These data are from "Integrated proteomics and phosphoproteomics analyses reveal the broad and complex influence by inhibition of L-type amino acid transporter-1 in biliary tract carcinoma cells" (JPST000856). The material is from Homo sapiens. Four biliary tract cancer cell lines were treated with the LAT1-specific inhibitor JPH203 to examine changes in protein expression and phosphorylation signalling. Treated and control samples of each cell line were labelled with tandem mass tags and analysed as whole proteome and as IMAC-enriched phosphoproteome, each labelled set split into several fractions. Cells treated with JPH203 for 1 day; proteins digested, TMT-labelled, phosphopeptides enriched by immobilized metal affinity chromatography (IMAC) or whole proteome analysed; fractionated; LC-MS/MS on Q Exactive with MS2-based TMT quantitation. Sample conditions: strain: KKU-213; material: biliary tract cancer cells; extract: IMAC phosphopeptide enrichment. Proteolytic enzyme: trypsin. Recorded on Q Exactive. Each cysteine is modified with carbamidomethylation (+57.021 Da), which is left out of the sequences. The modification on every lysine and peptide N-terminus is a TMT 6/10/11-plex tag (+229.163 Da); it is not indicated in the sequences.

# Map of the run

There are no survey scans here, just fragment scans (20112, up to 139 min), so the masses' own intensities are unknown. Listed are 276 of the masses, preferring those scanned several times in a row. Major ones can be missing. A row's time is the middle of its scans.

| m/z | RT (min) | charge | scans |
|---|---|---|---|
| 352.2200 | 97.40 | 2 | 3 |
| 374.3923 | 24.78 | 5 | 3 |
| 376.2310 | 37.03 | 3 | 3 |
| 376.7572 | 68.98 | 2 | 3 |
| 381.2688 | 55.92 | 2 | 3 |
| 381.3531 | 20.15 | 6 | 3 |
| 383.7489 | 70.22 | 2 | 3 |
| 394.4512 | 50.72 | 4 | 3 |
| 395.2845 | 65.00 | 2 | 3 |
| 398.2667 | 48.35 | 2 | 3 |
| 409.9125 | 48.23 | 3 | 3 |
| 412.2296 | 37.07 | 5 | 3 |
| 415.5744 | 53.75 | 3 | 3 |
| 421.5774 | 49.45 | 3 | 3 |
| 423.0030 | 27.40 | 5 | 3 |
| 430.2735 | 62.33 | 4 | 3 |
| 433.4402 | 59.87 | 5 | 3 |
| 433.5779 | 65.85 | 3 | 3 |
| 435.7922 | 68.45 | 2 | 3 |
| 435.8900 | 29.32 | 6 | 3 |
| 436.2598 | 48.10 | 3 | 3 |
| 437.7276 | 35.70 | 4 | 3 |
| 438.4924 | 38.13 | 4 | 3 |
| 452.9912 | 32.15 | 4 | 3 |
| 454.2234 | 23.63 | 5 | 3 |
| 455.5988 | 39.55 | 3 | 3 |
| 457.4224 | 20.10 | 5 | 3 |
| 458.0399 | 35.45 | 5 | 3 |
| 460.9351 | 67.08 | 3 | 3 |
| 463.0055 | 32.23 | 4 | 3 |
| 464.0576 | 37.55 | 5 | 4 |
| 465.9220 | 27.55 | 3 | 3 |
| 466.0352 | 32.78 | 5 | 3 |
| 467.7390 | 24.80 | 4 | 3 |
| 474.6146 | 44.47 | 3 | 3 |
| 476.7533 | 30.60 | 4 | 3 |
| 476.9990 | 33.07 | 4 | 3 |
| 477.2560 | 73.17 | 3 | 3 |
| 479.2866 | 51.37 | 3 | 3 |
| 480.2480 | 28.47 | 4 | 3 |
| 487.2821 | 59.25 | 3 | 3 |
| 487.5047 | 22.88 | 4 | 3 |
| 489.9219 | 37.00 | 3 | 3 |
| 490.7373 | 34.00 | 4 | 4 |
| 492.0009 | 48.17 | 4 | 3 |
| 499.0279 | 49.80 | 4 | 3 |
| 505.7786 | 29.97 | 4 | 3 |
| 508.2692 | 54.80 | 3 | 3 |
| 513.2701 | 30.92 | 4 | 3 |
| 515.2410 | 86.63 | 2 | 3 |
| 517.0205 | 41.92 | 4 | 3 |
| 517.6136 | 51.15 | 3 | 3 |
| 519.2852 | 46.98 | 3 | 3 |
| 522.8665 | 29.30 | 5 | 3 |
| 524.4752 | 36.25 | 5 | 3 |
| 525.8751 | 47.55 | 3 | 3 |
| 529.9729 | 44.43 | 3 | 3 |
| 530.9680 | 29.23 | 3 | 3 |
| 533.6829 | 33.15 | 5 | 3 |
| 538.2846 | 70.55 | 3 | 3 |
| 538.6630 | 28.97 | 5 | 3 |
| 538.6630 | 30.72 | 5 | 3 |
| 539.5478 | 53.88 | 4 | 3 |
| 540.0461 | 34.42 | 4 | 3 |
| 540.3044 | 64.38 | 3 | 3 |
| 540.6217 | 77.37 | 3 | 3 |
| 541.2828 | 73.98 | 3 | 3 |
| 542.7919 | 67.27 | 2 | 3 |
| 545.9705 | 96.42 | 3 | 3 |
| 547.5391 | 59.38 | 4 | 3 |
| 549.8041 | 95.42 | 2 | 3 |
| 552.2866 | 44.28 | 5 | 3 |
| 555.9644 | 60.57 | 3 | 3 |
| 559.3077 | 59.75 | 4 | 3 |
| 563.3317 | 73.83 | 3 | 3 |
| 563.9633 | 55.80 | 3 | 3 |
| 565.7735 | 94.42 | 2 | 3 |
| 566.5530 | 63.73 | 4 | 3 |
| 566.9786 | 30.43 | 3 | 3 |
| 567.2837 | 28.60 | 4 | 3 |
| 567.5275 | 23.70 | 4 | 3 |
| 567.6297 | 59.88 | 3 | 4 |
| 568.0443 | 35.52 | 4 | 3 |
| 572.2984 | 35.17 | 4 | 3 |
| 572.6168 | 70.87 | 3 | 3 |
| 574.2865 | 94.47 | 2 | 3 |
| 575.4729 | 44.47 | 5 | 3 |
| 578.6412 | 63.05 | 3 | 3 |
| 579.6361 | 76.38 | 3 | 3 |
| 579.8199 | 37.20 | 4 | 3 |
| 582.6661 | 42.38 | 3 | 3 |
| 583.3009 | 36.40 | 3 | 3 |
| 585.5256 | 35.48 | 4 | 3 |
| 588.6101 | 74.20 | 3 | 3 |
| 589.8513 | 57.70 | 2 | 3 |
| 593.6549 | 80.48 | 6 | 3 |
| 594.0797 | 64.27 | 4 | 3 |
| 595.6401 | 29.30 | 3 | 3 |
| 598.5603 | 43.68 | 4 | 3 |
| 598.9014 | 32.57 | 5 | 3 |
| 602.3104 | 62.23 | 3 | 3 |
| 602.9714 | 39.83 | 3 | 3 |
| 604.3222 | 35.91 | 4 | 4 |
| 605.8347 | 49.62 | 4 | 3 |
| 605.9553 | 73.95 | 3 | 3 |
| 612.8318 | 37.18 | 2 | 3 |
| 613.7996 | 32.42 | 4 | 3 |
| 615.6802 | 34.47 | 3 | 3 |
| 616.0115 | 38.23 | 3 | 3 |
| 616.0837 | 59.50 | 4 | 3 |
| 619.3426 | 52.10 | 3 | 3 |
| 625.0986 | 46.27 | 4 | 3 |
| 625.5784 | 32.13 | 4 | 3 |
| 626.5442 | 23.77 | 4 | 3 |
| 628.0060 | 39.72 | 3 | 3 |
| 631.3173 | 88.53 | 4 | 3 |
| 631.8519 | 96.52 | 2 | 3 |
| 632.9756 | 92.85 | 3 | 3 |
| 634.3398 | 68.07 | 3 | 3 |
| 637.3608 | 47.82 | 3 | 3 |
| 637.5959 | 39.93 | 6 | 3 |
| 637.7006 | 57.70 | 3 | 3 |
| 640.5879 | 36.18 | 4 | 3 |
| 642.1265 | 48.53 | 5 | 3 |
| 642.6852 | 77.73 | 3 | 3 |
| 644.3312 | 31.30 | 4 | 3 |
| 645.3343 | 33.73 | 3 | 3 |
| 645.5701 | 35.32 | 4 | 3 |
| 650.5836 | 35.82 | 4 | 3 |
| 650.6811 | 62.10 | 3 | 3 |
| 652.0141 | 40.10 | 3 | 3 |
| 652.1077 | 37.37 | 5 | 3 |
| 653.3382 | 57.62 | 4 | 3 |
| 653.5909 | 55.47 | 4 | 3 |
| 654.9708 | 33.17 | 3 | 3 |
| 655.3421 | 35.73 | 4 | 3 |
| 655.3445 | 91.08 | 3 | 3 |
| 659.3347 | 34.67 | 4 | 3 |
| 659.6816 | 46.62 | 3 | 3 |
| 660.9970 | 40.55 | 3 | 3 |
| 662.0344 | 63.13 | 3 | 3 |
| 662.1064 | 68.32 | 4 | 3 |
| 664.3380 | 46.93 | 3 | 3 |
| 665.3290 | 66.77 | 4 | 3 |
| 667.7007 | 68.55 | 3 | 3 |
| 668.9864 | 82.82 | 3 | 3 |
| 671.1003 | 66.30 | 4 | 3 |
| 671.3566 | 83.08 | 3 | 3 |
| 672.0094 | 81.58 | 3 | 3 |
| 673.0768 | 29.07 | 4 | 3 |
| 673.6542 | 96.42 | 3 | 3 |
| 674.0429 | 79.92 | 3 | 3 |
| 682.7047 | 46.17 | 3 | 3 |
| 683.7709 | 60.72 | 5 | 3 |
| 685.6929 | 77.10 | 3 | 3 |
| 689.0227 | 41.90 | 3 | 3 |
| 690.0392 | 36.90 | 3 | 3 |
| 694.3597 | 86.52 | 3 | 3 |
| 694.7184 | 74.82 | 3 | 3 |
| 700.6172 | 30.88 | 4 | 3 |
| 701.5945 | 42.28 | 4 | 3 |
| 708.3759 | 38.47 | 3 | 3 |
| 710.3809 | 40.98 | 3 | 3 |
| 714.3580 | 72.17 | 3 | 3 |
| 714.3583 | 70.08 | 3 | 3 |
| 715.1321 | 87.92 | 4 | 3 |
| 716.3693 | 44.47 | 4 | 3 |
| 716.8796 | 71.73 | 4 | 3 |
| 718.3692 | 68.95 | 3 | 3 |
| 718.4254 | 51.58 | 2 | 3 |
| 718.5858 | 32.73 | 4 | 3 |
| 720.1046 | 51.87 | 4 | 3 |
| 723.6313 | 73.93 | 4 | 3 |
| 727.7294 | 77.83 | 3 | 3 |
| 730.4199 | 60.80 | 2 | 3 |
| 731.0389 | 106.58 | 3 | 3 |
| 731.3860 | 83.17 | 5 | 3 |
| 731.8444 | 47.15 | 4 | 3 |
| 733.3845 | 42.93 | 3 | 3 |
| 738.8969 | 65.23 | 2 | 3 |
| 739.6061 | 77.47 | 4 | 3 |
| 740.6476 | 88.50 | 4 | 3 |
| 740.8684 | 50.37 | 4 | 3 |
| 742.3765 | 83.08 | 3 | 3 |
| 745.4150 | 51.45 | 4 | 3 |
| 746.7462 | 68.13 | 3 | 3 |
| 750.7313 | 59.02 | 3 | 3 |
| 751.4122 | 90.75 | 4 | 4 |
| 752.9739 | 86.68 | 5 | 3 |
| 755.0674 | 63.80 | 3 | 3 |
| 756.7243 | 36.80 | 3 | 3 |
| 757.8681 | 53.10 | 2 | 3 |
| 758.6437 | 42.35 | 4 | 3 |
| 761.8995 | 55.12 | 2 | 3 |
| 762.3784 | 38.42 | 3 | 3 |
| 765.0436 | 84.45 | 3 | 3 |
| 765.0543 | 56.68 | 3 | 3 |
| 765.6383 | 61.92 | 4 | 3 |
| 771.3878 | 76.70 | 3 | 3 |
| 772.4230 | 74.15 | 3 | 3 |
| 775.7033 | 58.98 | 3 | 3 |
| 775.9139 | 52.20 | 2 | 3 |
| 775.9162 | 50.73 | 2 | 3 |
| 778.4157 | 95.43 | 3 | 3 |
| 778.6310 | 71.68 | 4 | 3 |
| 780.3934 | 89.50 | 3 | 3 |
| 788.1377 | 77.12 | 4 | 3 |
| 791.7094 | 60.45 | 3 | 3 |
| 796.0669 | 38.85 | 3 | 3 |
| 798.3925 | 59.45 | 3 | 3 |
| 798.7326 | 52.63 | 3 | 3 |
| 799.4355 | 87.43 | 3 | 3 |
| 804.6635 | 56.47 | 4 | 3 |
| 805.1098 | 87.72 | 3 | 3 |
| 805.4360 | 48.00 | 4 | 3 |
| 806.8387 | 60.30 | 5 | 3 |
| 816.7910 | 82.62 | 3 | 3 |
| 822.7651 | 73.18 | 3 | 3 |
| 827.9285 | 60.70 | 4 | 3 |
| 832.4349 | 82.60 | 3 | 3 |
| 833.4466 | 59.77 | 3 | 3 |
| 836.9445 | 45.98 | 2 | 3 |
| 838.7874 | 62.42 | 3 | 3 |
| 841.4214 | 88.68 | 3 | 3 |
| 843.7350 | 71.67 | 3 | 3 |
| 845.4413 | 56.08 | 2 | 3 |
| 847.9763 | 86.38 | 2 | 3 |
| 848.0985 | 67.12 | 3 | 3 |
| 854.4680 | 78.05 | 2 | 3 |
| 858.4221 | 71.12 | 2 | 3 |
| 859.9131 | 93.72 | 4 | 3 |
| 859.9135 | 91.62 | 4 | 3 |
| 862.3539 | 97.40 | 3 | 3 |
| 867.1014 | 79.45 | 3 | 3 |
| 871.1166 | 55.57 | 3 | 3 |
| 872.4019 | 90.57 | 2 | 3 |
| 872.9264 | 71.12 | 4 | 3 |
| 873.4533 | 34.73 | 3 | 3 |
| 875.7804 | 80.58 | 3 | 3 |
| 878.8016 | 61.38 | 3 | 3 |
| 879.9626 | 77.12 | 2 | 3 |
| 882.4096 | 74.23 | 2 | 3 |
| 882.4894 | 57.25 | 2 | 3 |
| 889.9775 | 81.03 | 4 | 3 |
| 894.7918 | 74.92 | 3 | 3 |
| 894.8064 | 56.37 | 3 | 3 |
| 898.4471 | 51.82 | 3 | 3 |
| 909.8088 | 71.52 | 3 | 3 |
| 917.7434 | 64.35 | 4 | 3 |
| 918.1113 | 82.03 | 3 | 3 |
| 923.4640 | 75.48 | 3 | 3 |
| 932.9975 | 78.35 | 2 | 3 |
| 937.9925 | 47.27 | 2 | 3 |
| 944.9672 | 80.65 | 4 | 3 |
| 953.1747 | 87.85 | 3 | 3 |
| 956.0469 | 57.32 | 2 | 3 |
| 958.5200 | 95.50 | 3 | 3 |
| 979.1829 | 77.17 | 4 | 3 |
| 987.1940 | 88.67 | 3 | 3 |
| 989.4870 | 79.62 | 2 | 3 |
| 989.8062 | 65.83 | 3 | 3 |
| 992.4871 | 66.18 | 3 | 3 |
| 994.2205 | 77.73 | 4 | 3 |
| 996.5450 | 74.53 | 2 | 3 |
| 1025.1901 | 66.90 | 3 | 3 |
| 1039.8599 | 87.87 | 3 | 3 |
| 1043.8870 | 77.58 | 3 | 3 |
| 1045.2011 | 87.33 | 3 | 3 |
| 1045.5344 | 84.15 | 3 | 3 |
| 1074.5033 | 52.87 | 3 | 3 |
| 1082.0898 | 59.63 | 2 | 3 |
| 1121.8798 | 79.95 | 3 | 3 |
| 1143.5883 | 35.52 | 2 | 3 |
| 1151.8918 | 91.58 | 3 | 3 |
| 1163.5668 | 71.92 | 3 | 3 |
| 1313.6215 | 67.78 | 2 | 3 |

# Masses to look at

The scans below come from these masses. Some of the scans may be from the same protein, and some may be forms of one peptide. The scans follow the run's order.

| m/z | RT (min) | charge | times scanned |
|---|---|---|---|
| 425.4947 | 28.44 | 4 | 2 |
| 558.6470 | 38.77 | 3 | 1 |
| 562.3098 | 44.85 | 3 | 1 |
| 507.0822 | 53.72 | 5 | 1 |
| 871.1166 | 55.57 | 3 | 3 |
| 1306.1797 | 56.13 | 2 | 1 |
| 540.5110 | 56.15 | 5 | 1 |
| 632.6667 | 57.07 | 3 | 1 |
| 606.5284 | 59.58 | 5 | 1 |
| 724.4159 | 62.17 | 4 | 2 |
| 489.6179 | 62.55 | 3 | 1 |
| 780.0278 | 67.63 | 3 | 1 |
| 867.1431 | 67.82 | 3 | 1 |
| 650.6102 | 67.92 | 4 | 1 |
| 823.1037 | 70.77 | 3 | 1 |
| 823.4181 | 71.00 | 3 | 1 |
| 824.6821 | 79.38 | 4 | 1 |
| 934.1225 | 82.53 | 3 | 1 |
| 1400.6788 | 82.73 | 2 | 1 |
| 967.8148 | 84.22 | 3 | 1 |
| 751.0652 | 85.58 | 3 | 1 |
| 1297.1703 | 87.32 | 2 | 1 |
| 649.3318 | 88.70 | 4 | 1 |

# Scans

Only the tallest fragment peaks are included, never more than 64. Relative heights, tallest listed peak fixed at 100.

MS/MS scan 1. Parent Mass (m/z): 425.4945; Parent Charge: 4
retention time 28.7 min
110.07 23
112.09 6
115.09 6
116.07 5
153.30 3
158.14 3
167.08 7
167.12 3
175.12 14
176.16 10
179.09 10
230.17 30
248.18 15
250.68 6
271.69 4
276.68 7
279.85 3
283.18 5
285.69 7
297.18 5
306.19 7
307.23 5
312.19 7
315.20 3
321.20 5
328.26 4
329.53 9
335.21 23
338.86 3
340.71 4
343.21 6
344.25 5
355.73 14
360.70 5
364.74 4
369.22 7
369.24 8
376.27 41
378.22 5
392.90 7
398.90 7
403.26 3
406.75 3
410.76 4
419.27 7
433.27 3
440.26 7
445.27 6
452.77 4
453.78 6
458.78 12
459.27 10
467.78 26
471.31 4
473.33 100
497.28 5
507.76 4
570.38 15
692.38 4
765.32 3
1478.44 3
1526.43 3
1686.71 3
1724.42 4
Ion assignments:
- 376.27: y1
- 473.33: y2
- 570.38: y3
- 285.69: y3^2
- 271.69: b2^2
- 364.74: b4^2
- 433.27: b5^2
- 355.73: b4-18^2
- 467.78: b6-98^2
- 507.76: b6-18^2
- 343.21: int(RVS)
- 110.07: imm(H)
- 112.09: imm(R-17)
- 230.17: cleaved tag
Best match: RRVSHS(+79.97)PPPK
Reliability: 0.85
Could also be: RRVS(+79.97)HSPPPK, 0.10
The peaks do not settle the modification site.
Source protein: Serine/arginine repetitive matrix protein 1 (SRRM1, Q8IYB3)

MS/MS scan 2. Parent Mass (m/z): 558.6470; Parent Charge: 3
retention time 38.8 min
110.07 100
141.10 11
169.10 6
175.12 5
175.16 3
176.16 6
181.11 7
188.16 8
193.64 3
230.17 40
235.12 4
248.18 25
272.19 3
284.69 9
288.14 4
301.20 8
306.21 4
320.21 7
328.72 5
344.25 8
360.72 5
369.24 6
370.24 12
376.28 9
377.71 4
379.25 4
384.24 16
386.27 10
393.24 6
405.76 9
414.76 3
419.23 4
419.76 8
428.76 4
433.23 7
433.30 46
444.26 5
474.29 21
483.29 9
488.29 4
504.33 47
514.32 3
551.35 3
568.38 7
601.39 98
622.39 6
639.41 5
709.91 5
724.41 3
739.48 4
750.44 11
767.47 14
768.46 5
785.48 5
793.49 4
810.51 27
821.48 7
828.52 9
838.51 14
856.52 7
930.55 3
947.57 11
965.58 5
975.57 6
Ion assignments:
- 376.28: y1
- 433.30: y2
- 504.33: y3
- 601.39: y4
- 301.20: y4^2
- 386.27: b1
- 193.64: b1^2
- 433.23: b5^2
- 568.38: b3-98
- 284.69: b3-98^2
- 639.41: b4-98
- 320.21: b4-98^2
- 767.47: b5-98
- 384.24: b5-98^2
- 838.51: b6-98
- 419.76: b6-98^2
- 975.57: b7-98
- 488.29: b7-98^2
- 141.10: int(PA-28)
- 169.10: int(PA)
- 235.12: int(HP)
- 110.07: imm(H)
- 230.17: cleaved tag
Best match: RLS(+79.97)AQAHPAGK
Reliability: 0.99
Source protein: Autophagy-related protein 2 homolog A (ATG2A, Q2TAZ0)

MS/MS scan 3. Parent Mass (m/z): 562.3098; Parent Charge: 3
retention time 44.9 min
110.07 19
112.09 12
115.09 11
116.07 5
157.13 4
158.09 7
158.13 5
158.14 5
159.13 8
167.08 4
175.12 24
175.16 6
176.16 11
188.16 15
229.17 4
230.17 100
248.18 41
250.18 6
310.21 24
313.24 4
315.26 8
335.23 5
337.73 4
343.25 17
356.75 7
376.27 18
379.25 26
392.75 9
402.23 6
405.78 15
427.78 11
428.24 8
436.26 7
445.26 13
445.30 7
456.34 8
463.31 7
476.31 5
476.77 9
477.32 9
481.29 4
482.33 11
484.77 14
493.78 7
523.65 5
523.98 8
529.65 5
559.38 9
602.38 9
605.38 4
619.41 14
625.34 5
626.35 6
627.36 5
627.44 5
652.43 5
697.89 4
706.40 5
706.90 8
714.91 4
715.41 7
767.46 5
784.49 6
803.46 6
Ion assignments: nothing assigned
Best match: no confident match

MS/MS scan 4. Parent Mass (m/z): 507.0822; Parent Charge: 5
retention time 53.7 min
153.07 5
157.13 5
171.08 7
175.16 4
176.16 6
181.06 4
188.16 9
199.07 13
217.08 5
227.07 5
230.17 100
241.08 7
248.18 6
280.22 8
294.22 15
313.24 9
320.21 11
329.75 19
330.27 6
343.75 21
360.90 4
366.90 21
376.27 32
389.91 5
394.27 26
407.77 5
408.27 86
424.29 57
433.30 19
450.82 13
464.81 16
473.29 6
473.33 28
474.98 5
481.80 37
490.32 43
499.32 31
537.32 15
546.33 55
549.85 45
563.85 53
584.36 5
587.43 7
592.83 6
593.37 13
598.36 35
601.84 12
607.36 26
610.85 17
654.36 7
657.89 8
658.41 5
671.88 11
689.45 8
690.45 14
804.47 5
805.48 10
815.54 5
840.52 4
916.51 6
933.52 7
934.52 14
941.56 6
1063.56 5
Ion assignments:
- 376.27: y1
- 433.30: y2
- 490.32: y3
- 424.29: y4^2
- 481.80: y5^2
- 546.33: y6^2
- 610.85: y7^2
- 654.36: y8^2
- 587.43: b1
- 294.22: b1^2
- 343.75: b2^2
- 815.54: b3
- 408.27: b3^2
- 464.81: b4^2
- 473.29: y3-17
- 537.32: y6-18^2
- 601.84: y7-18^2
- 499.32: b5-98^2
- 563.85: b6-98^2
- 607.36: b7-98^2
- 671.88: b8-98^2
- 199.07: int(ES-18)
- 217.08: int(ES)
- 230.17: cleaved tag
Best match: KVELS(+79.97)ESEEDKGGK
Reliability: 0.99
Source protein: Serine/arginine repetitive matrix protein 1 (SRRM1, Q8IYB3)

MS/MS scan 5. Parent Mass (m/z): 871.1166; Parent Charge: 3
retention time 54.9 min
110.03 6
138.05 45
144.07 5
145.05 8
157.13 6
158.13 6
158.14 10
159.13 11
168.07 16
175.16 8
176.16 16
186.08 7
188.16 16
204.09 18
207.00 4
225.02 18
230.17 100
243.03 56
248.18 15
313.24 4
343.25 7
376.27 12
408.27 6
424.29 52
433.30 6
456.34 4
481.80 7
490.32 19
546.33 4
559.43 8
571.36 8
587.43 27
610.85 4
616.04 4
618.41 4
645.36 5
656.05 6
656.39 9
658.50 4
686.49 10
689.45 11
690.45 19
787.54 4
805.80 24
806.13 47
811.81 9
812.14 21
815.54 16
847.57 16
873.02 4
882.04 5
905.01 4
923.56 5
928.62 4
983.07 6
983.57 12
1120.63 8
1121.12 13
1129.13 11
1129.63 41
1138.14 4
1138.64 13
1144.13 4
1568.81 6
Against scan 4, the neutral mass is about 79.95 Da heavier. Shared peaks include scan 4's b3^2, y1, y2, y3, y4^2, y5^2, y6^2 and y7^2.
Ion assignments:
- 376.27: y1
- 433.30: y2
- 490.32: y3
- 847.57: y4
- 424.29: y4^2
- 481.80: y5^2
- 546.33: y6^2
- 610.85: y7^2
- 587.43: b1
- 686.49: b2
- 815.54: b3
- 408.27: b3^2
- 928.62: b4
- 645.36: y8-98^2
- 559.43: a1
- 658.50: a2
- 787.54: a3
- 230.17: cleaved tag
Best match: KVELS(+79.97)ES(+79.97)EEDKGGK
Reliability: 0.99
Source protein: Serine/arginine repetitive matrix protein 1 (SRRM1, Q8IYB3)

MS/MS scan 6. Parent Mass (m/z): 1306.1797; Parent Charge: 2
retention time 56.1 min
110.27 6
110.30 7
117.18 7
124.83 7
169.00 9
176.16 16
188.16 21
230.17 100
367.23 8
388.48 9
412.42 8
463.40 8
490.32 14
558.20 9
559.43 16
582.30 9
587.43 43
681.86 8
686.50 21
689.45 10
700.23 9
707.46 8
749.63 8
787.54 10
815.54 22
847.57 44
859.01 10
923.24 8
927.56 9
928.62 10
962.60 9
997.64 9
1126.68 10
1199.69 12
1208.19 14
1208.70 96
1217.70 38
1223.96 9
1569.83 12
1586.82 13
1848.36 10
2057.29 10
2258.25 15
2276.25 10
Same neutral mass as scan 5, at another charge. Recurring here: that scan's b1, b2, b3, b4, y3 and y4.
Ion assignments:
- 490.32: y3
- 847.57: y4
- 962.60: y5
- 587.43: b1
- 686.50: b2
- 815.54: b3
- 928.62: b4
- 997.64: b5-98
- 1126.68: b6-98
- 559.43: a1
- 787.54: a3
- 230.17: cleaved tag
Best match: KVELS(+79.97)ES(+79.97)EEDKGGK
Reliability: 0.99
Source protein: Serine/arginine repetitive matrix protein 1 (SRRM1, Q8IYB3)

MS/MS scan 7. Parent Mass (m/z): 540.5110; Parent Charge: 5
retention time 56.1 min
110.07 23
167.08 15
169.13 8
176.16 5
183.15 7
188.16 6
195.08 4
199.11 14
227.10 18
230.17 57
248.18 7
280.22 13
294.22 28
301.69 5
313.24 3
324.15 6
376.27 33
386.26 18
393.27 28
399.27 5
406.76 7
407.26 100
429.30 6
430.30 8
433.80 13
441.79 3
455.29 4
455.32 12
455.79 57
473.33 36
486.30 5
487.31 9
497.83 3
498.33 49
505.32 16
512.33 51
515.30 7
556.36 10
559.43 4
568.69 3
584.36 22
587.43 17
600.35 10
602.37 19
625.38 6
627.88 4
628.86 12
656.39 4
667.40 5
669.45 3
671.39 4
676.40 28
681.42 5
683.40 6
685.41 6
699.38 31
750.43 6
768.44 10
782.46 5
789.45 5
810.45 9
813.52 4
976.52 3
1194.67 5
Ion assignments:
- 376.27: y1
- 505.32: y2
- 602.37: y3
- 301.69: y3^2
- 587.43: b1
- 294.22: b1^2
- 813.52: b3
- 407.26: b3^2
- 455.79: b4^2
- 512.33: b5^2
- 625.38: b7^2
- 568.69: b9^3
- 487.31: y2-18
- 584.36: y3-18
- 671.39: y4-98
- 768.44: y5-98
- 627.88: y7-98^2
- 676.40: y8-98^2
- 789.45: y10-98^2
- 559.43: a1
- 199.11: int(PE-28)
- 227.10: int(PE)
- 324.15: int(PEP)
- 455.32: int(PK)
- 810.45: int(PEPKE)
- 230.17: cleaved tag
Best match: KPEPIPEPKEPS(+79.97)PEK
Reliability: 0.99
Source protein: Serine/arginine repetitive matrix protein 1 (SRRM1, Q8IYB3)

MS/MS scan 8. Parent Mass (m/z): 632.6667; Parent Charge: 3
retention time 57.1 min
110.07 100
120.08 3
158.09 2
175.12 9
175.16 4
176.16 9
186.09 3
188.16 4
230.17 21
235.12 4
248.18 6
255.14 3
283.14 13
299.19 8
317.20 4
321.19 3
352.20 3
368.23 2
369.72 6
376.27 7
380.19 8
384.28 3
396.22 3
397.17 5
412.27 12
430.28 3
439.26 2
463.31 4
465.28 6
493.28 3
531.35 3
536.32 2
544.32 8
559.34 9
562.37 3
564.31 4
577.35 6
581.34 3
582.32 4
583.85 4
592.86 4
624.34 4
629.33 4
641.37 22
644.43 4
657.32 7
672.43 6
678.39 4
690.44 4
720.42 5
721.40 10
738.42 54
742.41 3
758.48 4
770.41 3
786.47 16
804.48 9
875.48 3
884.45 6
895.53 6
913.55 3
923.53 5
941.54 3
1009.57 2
Ion assignments:
- 175.12: y1
- 544.32: y5
- 641.37: y6
- 321.19: y6^2
- 738.42: y7
- 369.72: y7^2
- 875.48: y8
- 397.17: b1
- 657.32: b3
- 770.41: b4
- 884.45: b5
- 158.09: y1-17
- 624.34: y6-17
- 721.40: y7-17
- 412.27: b2-98
- 559.34: b3-98
- 672.43: b4-98
- 786.47: b5-98
- 923.53: b6-98
- 629.33: a3
- 742.41: a4
- 186.09: int(GQ)
- 235.12: int(HP)
- 283.14: int(PGQ)
- 380.19: int(PPGQ)
- 396.22: int(PGQI)
- 493.28: int(PPGQI)
- 564.31: int(PPGQIA)
- 110.07: imm(H)
- 120.08: imm(F)
- 230.17: cleaved tag
Best match: S(+79.97)LFINHHPPGQIAR
Reliability: 0.99
Source protein: Cyclin-Y (CCNY, Q8ND76)

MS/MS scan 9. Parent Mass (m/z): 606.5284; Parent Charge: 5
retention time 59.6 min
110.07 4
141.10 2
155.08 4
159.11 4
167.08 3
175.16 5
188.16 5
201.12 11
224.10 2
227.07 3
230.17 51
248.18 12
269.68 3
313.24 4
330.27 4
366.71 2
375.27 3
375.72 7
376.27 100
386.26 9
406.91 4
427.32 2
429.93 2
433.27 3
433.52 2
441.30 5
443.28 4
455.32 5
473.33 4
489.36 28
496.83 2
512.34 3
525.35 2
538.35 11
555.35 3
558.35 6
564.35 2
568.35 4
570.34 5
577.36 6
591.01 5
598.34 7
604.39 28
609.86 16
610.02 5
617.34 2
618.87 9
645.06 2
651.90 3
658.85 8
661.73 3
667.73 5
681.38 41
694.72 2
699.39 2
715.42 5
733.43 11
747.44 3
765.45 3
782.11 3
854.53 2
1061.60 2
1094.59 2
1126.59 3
Ion assignments: nothing assigned
Best match: unidentified

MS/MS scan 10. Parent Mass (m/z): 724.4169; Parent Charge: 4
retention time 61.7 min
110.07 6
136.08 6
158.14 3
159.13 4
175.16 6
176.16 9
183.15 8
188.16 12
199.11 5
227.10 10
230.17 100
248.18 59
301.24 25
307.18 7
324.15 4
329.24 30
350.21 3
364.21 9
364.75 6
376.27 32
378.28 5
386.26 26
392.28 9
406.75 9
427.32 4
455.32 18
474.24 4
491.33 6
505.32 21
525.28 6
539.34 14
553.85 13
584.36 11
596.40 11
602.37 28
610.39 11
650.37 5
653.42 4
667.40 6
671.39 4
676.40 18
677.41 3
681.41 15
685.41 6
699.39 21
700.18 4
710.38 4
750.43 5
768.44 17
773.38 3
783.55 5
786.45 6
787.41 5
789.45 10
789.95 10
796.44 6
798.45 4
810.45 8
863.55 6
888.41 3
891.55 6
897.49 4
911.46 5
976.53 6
Against scan 7, the neutral mass is about 196.12 Da heavier. Recurring here: scan 7's y1 and y3. Moved by the same mass, divided by the ion's charge: that scan's b1 to 783.55 (b3 here), b1^2 to 392.28 (b3^2 here), b4^2 to 553.85 (b6^2 here), b5^2 to 610.39 (b7^2 here).
Ion assignments:
- 376.27: y1
- 602.37: y3
- 329.24: b1
- 783.55: b3
- 392.28: b3^2
- 553.85: b6^2
- 610.39: b7^2
- 584.36: y3-18
- 671.39: y4-98
- 768.44: y5-98
- 897.49: y6-98
- 676.40: y8-98^2
- 789.45: y10-98^2
- 301.24: a1
- 324.15: int(PEP)
- 681.41: int(PKPE)
- 810.45: int(PEPKE)
- 891.55: int(PKPEPI)
- 230.17: cleaved tag
- 789.95: y10-98^2 isotope
Best match: VPKPEPIPEPKEPS(+79.97)PEK
Reliability: 0.99
Source protein: Serine/arginine repetitive matrix protein 1 (SRRM1, Q8IYB3)

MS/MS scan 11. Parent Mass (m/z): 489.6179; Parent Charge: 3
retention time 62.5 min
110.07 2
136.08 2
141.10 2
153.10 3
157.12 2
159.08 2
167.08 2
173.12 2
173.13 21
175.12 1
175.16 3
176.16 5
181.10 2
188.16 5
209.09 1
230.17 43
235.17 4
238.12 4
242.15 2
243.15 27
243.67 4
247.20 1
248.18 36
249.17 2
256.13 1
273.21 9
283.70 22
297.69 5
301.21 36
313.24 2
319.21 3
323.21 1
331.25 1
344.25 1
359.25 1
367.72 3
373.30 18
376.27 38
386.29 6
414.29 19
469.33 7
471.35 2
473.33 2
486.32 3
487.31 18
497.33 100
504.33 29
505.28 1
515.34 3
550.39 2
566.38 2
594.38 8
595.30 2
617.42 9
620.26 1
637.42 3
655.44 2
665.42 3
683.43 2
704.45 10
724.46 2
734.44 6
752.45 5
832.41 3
Ion assignments:
- 376.27: y1
- 504.33: y2
- 617.42: y3
- 704.45: y4
- 301.21: b1
- 414.29: b2
- 595.30: b3
- 359.25: y1-17
- 486.32: y2-18
- 487.31: y2-17
- 497.33: b3-98
- 594.38: b4-98
- 665.42: b5-98
- 752.45: b6-98
- 832.41: b6-18
- 273.21: a1
- 386.29: a2
- 159.08: int(AS)
- 238.12: int(PAS-18)
- 242.15: int(LQ)
- 256.13: int(PAS)
- 230.17: cleaved tag
Best match: ALT(+79.97)PASLQK
Reliability: 0.99
Source protein: Anaphase-promoting complex subunit 5 (ANAPC5, Q9UJX4)

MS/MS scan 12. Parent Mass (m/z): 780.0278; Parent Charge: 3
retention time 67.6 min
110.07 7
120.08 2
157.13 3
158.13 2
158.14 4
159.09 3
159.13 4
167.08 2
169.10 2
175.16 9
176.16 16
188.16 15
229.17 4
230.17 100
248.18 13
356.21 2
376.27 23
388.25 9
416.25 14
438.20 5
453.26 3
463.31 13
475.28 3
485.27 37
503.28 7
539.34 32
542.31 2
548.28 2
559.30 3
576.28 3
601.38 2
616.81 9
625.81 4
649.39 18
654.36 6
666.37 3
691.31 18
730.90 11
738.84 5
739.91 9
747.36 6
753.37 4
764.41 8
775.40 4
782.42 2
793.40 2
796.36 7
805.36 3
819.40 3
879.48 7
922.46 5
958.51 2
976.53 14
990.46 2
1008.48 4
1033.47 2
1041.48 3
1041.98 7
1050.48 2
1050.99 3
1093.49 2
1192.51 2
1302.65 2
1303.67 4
Ion assignments:
- 376.27: y1
- 463.31: y2
- 649.39: y3
- 764.41: y4
- 1008.48: y6
- 416.25: b1
- 576.28: b2
- 691.31: b3
- 990.46: y6-18
- 775.40: y9-98^2
- 559.30: b5-98^2
- 616.81: b6-98^2
- 738.84: b8-98^2
- 796.36: b9-98^2
- 388.25: a1
- 548.28: a2
- 747.36: prec-98^3
- 159.09: imm(W)
- 230.17: cleaved tag
Best match: WCDKS(+79.97)DEDDWSK
Reliability: 0.99
Source protein: ATP-dependent RNA helicase DDX3X (DDX3X, O00571)

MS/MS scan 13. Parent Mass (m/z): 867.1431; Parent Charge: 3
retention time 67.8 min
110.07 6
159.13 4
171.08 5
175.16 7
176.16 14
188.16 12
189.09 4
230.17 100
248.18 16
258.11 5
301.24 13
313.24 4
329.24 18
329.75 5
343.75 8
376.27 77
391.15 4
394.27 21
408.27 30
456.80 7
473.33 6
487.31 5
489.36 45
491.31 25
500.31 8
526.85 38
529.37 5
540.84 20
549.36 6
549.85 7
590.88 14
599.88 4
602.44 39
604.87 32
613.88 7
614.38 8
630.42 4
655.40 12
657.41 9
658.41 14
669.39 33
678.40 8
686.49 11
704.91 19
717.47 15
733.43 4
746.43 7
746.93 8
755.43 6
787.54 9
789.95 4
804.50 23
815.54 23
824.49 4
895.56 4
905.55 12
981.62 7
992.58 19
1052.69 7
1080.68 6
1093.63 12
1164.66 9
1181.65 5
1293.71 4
Ion assignments:
- 376.27: y1
- 489.36: y2
- 602.44: y3
- 717.47: y4
- 804.50: y5
- 905.55: y6
- 992.58: y7
- 1093.63: y8
- 1164.66: y9
- 1293.71: y10
- 329.24: b1
- 686.49: b2
- 343.75: b2^2
- 815.54: b3
- 408.27: b3^2
- 456.80: b4^2
- 895.56: b4-17
- 981.62: b5-98
- 491.31: b5-98^2
- 1080.68: b6-98
- 540.84: b6-98^2
- 604.87: b7-98^2
- 669.39: b8-98^2
- 704.91: b9-98^2
- 755.43: b10-98^2
- 301.24: a1
- 787.54: a3
- 171.08: int(TS-18)
- 189.09: int(TS)
- 258.11: int(QE)
- 391.15: int(STSD)
- 487.31: int(KE)
- 230.17: cleaved tag
Best match: VKEPS(+79.97)VQEATSTSDILK
Reliability: 0.99
Source protein: Serine/arginine repetitive matrix protein 1 (SRRM1, Q8IYB3)

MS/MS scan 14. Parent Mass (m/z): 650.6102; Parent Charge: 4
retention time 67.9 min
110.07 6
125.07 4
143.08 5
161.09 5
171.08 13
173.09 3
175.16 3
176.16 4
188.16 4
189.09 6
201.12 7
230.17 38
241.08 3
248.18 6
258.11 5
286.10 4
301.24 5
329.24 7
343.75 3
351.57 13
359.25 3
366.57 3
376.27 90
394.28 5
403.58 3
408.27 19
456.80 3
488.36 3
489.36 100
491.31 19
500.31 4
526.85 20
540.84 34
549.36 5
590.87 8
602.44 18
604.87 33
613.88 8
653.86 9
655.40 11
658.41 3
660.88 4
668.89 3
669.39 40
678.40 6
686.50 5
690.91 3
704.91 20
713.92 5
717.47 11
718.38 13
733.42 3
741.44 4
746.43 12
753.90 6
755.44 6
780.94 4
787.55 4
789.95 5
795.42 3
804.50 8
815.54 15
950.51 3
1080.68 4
The same neutral mass as scan 13, in a different charge state and at about the same time. Recurring here: scan 13's b3, b3^2, b4^2, y1, y2, y3, y4 and y5.
Ion assignments:
- 376.27: y1
- 489.36: y2
- 602.44: y3
- 717.47: y4
- 804.50: y5
- 329.24: b1
- 686.50: b2
- 343.75: b2^2
- 815.54: b3
- 408.27: b3^2
- 456.80: b4^2
- 653.86: b7^2
- 718.38: b8^2
- 753.90: b9^2
- 359.25: y1-17
- 491.31: b5-98^2
- 1080.68: b6-98
- 540.84: b6-98^2
- 604.87: b7-98^2
- 669.39: b8-98^2
- 704.91: b9-98^2
- 755.44: b10-98^2
- 795.42: b10-18^2
- 950.51: b14-98^2
- 301.24: a1
- 787.55: a3
- 161.09: int(TS-28)
- 171.08: int(TS-18)
- 173.09: int(AT)
- 189.09: int(TS)
- 258.11: int(QE)
- 230.17: cleaved tag
Best match: VKEPS(+79.97)VQEATSTSDILK
Reliability: 0.99
Source protein: Serine/arginine repetitive matrix protein 1 (SRRM1, Q8IYB3)

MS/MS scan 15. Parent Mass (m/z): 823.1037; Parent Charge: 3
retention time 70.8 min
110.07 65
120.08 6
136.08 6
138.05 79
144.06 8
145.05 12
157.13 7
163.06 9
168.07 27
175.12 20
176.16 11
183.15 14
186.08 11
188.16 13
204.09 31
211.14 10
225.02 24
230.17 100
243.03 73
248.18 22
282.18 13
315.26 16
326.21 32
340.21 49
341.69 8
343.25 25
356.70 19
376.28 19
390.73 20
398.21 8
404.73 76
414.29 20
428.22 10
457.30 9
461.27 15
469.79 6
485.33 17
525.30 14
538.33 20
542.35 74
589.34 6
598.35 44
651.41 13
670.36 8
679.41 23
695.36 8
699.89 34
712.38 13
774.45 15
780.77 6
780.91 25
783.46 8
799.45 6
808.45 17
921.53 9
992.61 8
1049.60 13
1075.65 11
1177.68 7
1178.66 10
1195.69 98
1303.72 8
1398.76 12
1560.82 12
Ion assignments:
- 175.12: y1
- 343.25: b1
- 414.29: b2
- 485.33: b3
- 542.35: b4
- 679.41: b5
- 340.21: b5^2
- 808.45: b6
- 404.73: b6^2
- 921.53: b7
- 461.27: b7^2
- 1049.60: b8
- 525.30: b8^2
- 428.22: y4-98
- 712.38: y6-98
- 356.70: y6-98^2
- 315.26: a1
- 651.41: a5
- 282.18: int(PLA)
- 110.07: imm(H)
- 230.17: cleaved tag
Best match: LAAGHELQPLAIVDQRPSS(+79.97)R
Reliability: 0.50
Could also be: LAAGHELQPLAIVDQRPS(+79.97)SR, 0.50
The peaks do not settle the modification site.
Source protein: Gap junction alpha-1 protein (GJA1, P17302)

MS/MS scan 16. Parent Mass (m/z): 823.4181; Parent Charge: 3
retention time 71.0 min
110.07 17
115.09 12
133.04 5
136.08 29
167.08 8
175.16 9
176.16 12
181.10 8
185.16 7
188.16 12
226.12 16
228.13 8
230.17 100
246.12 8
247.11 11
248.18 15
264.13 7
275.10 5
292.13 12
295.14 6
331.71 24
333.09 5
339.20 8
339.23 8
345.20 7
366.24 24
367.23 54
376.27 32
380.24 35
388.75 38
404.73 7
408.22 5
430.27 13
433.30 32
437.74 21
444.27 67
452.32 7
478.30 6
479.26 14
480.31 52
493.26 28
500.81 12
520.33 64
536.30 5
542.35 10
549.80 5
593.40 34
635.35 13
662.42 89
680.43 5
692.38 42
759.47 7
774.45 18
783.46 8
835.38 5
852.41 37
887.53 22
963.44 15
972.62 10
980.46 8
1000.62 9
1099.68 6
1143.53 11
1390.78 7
Ion assignments:
- 376.27: y1
- 433.30: y2
- 520.33: y3
- 635.35: y4
- 692.38: y5
- 852.41: y6
- 980.46: y7
- 1143.53: y8
- 367.23: b1
- 480.31: b2
- 593.40: b3
- 493.26: b6^2
- 549.80: b7^2
- 835.38: y6-17
- 963.44: y7-17
- 662.42: b4-98
- 331.71: b4-98^2
- 759.47: b5-98
- 380.24: b5-98^2
- 887.53: b6-98
- 444.27: b6-98^2
- 1000.62: b7-98
- 500.81: b7-98^2
- 1099.68: b8-98
- 339.23: a1
- 452.32: a2
- 226.12: int(PQ)
- 228.13: int(VQ)
- 264.13: int(QY-28)
- 292.13: int(QY)
- 333.09: int(CGD)
- 339.20: int(PQL)
- 110.07: imm(H)
- 133.04: imm(C(cam))
- 136.08: imm(Y)
- 230.17: cleaved tag
Best match: HLLS(+79.97)PQLVQYQCGDSGK
Reliability: 0.99
Source protein: Centrosomal protein of 72 kDa (CEP72, Q9P209)

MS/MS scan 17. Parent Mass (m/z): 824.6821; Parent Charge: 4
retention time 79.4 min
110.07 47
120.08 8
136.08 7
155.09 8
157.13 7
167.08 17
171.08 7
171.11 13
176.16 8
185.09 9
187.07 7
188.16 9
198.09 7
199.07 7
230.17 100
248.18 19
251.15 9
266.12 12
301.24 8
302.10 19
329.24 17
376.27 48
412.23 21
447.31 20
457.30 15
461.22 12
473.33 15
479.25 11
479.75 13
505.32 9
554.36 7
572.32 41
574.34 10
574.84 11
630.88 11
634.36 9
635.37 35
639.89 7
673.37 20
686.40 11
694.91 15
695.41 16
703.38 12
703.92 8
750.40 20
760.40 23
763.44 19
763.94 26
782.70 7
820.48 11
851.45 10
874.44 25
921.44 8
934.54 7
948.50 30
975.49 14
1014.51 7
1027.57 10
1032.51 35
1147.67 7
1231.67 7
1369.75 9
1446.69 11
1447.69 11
Ion assignments:
- 376.27: y1
- 505.32: y2
- 634.36: y3
- 329.24: b1
- 457.30: b2
- 572.32: b3
- 673.37: b4
- 760.40: b5
- 874.44: b6
- 975.49: b7
- 1032.51: b8
- 1446.69: b12
- 703.38: y4-98
- 1147.67: y6-98
- 574.34: y6-98^2
- 630.88: y7-98^2
- 694.91: y8-98^2
- 763.44: y9-98^2
- 301.24: a1
- 302.10: int(GED)
- 110.07: imm(H)
- 230.17: cleaved tag
- 574.84: y6-98^2 isotope
- 695.41: y8-98^2 isotope
- 763.94: y9-98^2 isotope
- 1447.69: b12 isotope
Best match: VQDTSNTGLGEDIIHQLSKS(+79.97)EEK
Reliability: 0.75
Could also be: VQDTSNTGLGEDIIHQLS(+79.97)KSEEK, 0.25
The peaks do not settle the modification site.
Source protein: WD repeat-containing protein 75 (WDR75, Q8IWA0)

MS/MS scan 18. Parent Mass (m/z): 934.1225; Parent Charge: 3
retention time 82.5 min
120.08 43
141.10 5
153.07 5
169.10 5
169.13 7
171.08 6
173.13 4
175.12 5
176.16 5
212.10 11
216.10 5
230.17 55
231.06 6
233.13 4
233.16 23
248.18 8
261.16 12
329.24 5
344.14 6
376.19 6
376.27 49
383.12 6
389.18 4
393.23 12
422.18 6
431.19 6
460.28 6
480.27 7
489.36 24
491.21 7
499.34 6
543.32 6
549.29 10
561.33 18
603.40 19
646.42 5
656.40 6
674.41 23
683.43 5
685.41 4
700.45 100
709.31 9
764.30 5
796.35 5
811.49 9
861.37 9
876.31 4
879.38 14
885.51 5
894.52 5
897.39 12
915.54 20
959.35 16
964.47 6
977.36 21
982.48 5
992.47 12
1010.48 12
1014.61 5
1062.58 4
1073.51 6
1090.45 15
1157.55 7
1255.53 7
Ion assignments:
- 376.27: y1
- 489.36: y2
- 603.40: y3
- 700.45: y4
- 915.54: y6
- 1014.61: y7
- 393.23: b1
- 480.27: b2
- 1255.53: b8
- 683.43: y4-17
- 811.49: y5-17
- 549.29: b3-98
- 709.31: b4-98
- 796.35: b5-98
- 876.31: b5-18
- 897.39: b6-98
- 977.36: b6-18
- 1010.48: b7-98
- 1090.45: b7-18
- 1157.55: b8-98
- 212.10: int(PN)
- 216.10: int(SQ)
- 231.06: int(DD)
- 233.16: int(IF-28)
- 261.16: int(IF)
- 344.14: int(LDD)
- 376.19: int(FLD)
- 491.21: int(FLDD)
- 120.08: imm(F)
- 230.17: cleaved tag
Best match: YSS(+79.97)CSTIFLDDSTVSQPNLK
Reliability: 0.90
Could also be: YSSCS(+79.97)TIFLDDSTVSQPNLK, 0.05
The peaks do not settle the modification site.
Source protein: Cyclin-Y (CCNY, Q8ND76)

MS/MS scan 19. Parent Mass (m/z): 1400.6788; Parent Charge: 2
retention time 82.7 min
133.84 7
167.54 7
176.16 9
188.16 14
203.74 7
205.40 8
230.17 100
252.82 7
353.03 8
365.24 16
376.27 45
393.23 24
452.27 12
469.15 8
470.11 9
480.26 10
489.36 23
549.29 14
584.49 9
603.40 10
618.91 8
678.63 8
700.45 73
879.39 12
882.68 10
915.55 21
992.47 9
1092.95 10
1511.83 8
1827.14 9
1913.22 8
Ion assignments:
- 376.27: y1
- 489.36: y2
- 603.40: y3
- 700.45: y4
- 915.55: y6
- 393.23: b1
- 480.26: b2
- 549.29: b3-98
- 365.24: a1
- 452.27: a2
- 230.17: cleaved tag
Best match: YSS(+79.97)CSTIFLDDSTVSQPNLK
Reliability: 0.45
Could also be: YSSCS(+79.97)TIFLDDSTVSQPNLK, 0.15; YSSCST(+79.97)IFLDDSTVSQPNLK, 0.10; YSSCSTIFLDDS(+79.97)TVSQPNLK, 0.10; another sequence or form, 0.20
The peaks do not settle the modification site.
Source protein: Cyclin-Y (CCNY, Q8ND76)

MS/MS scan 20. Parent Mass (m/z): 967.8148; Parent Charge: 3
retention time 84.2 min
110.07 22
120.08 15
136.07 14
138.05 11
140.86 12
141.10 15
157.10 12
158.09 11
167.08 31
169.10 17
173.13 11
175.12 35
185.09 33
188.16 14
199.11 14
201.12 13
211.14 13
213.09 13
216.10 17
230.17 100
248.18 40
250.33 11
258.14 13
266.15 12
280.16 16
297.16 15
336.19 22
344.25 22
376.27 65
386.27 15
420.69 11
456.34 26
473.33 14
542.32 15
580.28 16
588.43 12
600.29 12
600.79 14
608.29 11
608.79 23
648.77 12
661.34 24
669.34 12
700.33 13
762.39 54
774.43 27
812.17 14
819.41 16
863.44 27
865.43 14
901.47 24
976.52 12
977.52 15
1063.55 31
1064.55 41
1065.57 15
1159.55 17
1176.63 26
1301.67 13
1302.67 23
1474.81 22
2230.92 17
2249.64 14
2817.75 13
Ion assignments:
- 175.12: y1
- 762.39: y6
- 863.44: y7
- 976.52: y8
- 1063.55: y9
- 1176.63: y10
- 386.27: b1
- 420.69: b5^2
- 158.09: y1-17
- 542.32: b3-98
- 336.19: b4-98^2
- 1159.55: b9-98
- 580.28: b9-98^2
- 608.79: b10-98^2
- 648.77: b10-18^2
- 297.16: int(PAQ)
- 136.07: imm(Y)
- 230.17: cleaved tag
- 977.52: y8 isotope
- 1064.55: y9 isotope
Best match: RSS(+79.97)EASQSDGLPSLLSLTPAQQYR as its M+1 isotope
Reliability: 0.65
Could also be: RS(+79.97)SEASQSDGLPSLLSLTPAQQYR as its M+1 isotope, 0.30
The peaks do not settle the modification site.
Source protein: Transcriptional activator GLI3 (GLI3, P10071)

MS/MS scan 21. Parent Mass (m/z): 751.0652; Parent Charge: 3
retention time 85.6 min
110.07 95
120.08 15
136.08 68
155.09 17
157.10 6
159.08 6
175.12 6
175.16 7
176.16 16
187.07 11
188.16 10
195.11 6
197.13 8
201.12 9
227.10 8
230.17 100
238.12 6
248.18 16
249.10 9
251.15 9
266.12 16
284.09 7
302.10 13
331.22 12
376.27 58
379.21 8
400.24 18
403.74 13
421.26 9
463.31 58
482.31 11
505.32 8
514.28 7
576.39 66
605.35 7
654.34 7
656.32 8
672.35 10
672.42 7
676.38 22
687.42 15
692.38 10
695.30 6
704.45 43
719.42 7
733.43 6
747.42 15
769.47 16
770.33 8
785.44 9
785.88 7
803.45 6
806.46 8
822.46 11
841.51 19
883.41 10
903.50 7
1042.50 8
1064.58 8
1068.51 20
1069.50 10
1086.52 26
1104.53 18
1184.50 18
Ion assignments:
- 376.27: y1
- 463.31: y2
- 576.39: y3
- 704.45: y4
- 841.51: y5
- 421.26: y5^2
- 331.22: b1
- 770.33: b5
- 883.41: b6
- 1184.50: b9
- 687.42: y4-17
- 400.24: b2-98
- 514.28: b3-98
- 695.30: b4-18
- 672.35: b5-98
- 785.44: b6-98
- 1086.52: b9-98
- 159.08: int(TG)
- 187.07: int(GE)
- 201.12: int(LS)
- 251.15: int(IH)
- 266.12: int(HQ)
- 284.09: int(GED-18)
- 302.10: int(GED)
- 379.21: int(IHQ)
- 110.07: imm(H)
- 230.17: cleaved tag
Best match: TS(+79.97)NTGLGEDIIHQLSK
Reliability: 0.95
Source protein: WD repeat-containing protein 75 (WDR75, Q8IWA0)

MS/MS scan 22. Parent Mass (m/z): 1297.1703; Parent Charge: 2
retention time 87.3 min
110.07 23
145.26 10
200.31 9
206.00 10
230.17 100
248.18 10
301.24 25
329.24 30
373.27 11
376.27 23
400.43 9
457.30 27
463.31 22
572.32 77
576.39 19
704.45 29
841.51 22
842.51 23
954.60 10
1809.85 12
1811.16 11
Ion assignments:
- 376.27: y1
- 463.31: y2
- 576.39: y3
- 704.45: y4
- 841.51: y5
- 954.60: y6
- 329.24: b1
- 457.30: b2
- 572.32: b3
- 301.24: a1
- 110.07: imm(H)
- 230.17: cleaved tag
- 842.51: y5 isotope
Best match: VQDTS(+79.97)NTGLGEDIIHQLSK
Reliability: 0.45
Could also be: VQDTSNT(+79.97)GLGEDIIHQLSK, 0.25; VQDT(+79.97)SNTGLGEDIIHQLSK, 0.25
The peaks do not settle the modification site.
Source protein: WD repeat-containing protein 75 (WDR75, Q8IWA0)

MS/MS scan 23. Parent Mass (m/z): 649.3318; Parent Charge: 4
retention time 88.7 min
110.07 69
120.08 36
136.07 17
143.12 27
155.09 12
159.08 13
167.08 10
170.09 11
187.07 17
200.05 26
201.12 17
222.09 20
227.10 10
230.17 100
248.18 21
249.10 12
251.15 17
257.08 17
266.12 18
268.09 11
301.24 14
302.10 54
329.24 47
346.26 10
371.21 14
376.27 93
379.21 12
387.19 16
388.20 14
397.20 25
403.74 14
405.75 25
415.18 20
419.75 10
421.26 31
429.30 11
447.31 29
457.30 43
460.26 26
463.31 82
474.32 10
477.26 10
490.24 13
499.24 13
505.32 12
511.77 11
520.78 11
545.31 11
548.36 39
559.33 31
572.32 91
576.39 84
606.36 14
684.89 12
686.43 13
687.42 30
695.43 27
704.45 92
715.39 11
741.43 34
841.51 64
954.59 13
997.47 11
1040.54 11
Ion assignments:
- 376.27: y1
- 463.31: y2
- 576.39: y3
- 704.45: y4
- 841.51: y5
- 421.26: y5^2
- 954.59: y6
- 684.89: y10^2
- 741.43: y11^2
- 329.24: b1
- 457.30: b2
- 572.32: b3
- 686.43: y4-18
- 687.42: y4-17
- 301.24: a1
- 429.30: a2
- 159.08: int(TG)
- 187.07: int(GE)
- 201.12: int(LS)
- 251.15: int(IH)
- 266.12: int(HQ)
- 302.10: int(GED)
- 379.21: int(IHQ)
- 387.19: int(N(+0.98)TGL)
- 415.18: int(LGED)
- 110.07: imm(H)
- 230.17: cleaved tag
Best match: VQDTS(+79.97)N(+0.98)TGLGEDIIHQLSK
Reliability: 0.45
Could also be: VQDTS(+79.97)NTGLGEDIIHQLSK as its M+1 isotope, 0.20; VQDT(+79.97)SNTGLGEDIIHQLSK as its M+1 isotope, 0.15; another sequence or form, 0.20
Source protein: WD repeat-containing protein 75 (WDR75, Q8IWA0)

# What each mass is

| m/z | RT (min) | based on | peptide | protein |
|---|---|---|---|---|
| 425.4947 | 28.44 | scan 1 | RRVSHS(+79.97)PPPK (site uncertain) | SRRM1 |
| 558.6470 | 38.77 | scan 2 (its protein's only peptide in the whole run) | RLS(+79.97)AQAHPAGK | ATG2A (rests on one peptide) |
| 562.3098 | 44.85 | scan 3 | unknown | - |
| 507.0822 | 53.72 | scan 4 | KVELS(+79.97)ESEEDKGGK | SRRM1 |
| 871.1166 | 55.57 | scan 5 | KVELS(+79.97)ES(+79.97)EEDKGGK | SRRM1 |
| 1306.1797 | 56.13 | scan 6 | KVELS(+79.97)ES(+79.97)EEDKGGK | SRRM1 |
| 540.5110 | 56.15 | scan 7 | KPEPIPEPKEPS(+79.97)PEK | SRRM1 |
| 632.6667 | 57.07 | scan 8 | S(+79.97)LFINHHPPGQIAR | CCNY |
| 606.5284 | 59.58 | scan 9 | unknown | - |
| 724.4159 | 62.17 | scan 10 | VPKPEPIPEPKEPS(+79.97)PEK | SRRM1 |
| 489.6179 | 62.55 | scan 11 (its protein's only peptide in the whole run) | ALT(+79.97)PASLQK | ANAPC5 (rests on one peptide) |
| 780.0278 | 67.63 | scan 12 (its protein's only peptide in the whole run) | WCDKS(+79.97)DEDDWSK | DDX3X (rests on one peptide) |
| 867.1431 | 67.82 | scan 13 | VKEPS(+79.97)VQEATSTSDILK | SRRM1 |
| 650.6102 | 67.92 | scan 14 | VKEPS(+79.97)VQEATSTSDILK | SRRM1 |
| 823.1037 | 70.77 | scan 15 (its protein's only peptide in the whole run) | LAAGHELQPLAIVDQRPSS(+79.97)R (site uncertain) | GJA1 (rests on one peptide) |
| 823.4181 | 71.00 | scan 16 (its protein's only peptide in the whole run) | HLLS(+79.97)PQLVQYQCGDSGK | CEP72 (rests on one peptide) |
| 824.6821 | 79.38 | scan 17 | VQDTSNTGLGEDIIHQLSKS(+79.97)EEK (site uncertain) | WDR75 |
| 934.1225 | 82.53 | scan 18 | YSS(+79.97)CSTIFLDDSTVSQPNLK (site uncertain) | CCNY |
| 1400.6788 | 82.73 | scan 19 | YSS(+79.97)CSTIFLDDSTVSQPNLK (site uncertain) | CCNY |
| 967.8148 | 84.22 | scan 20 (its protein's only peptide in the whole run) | RSS(+79.97)EASQSDGLPSLLSLTPAQQYR as its M+1 isotope (site uncertain) | GLI3 (rests on one peptide) |
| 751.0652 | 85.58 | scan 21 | TS(+79.97)NTGLGEDIIHQLSK | WDR75 |
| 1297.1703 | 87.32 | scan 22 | VQDTS(+79.97)NTGLGEDIIHQLSK (site uncertain) | WDR75 |
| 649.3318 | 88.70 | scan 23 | VQDTS(+79.97)N(+0.98)TGLGEDIIHQLSK (modification uncertain) | WDR75 |

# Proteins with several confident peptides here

- Scans 1, 4, 5, 6, 7, 10, 13 and 14: 5 peptides of Serine/arginine repetitive matrix protein 1 (SRRM1, Q8IYB3). These scans cover residues 230-263, 459-472 and 633-642 of its 904 residues.
- Scans 8, 18 and 19: 2 peptides of Cyclin-Y (CCNY, Q8ND76). These scans cover residues 83-96 and 98-117 of its 341 residues.
- Scans 17, 21, 22 and 23: 3 peptides of WD repeat-containing protein 75 (WDR75, Q8IWA0). These scans cover residues 792-814 of its 830 residues.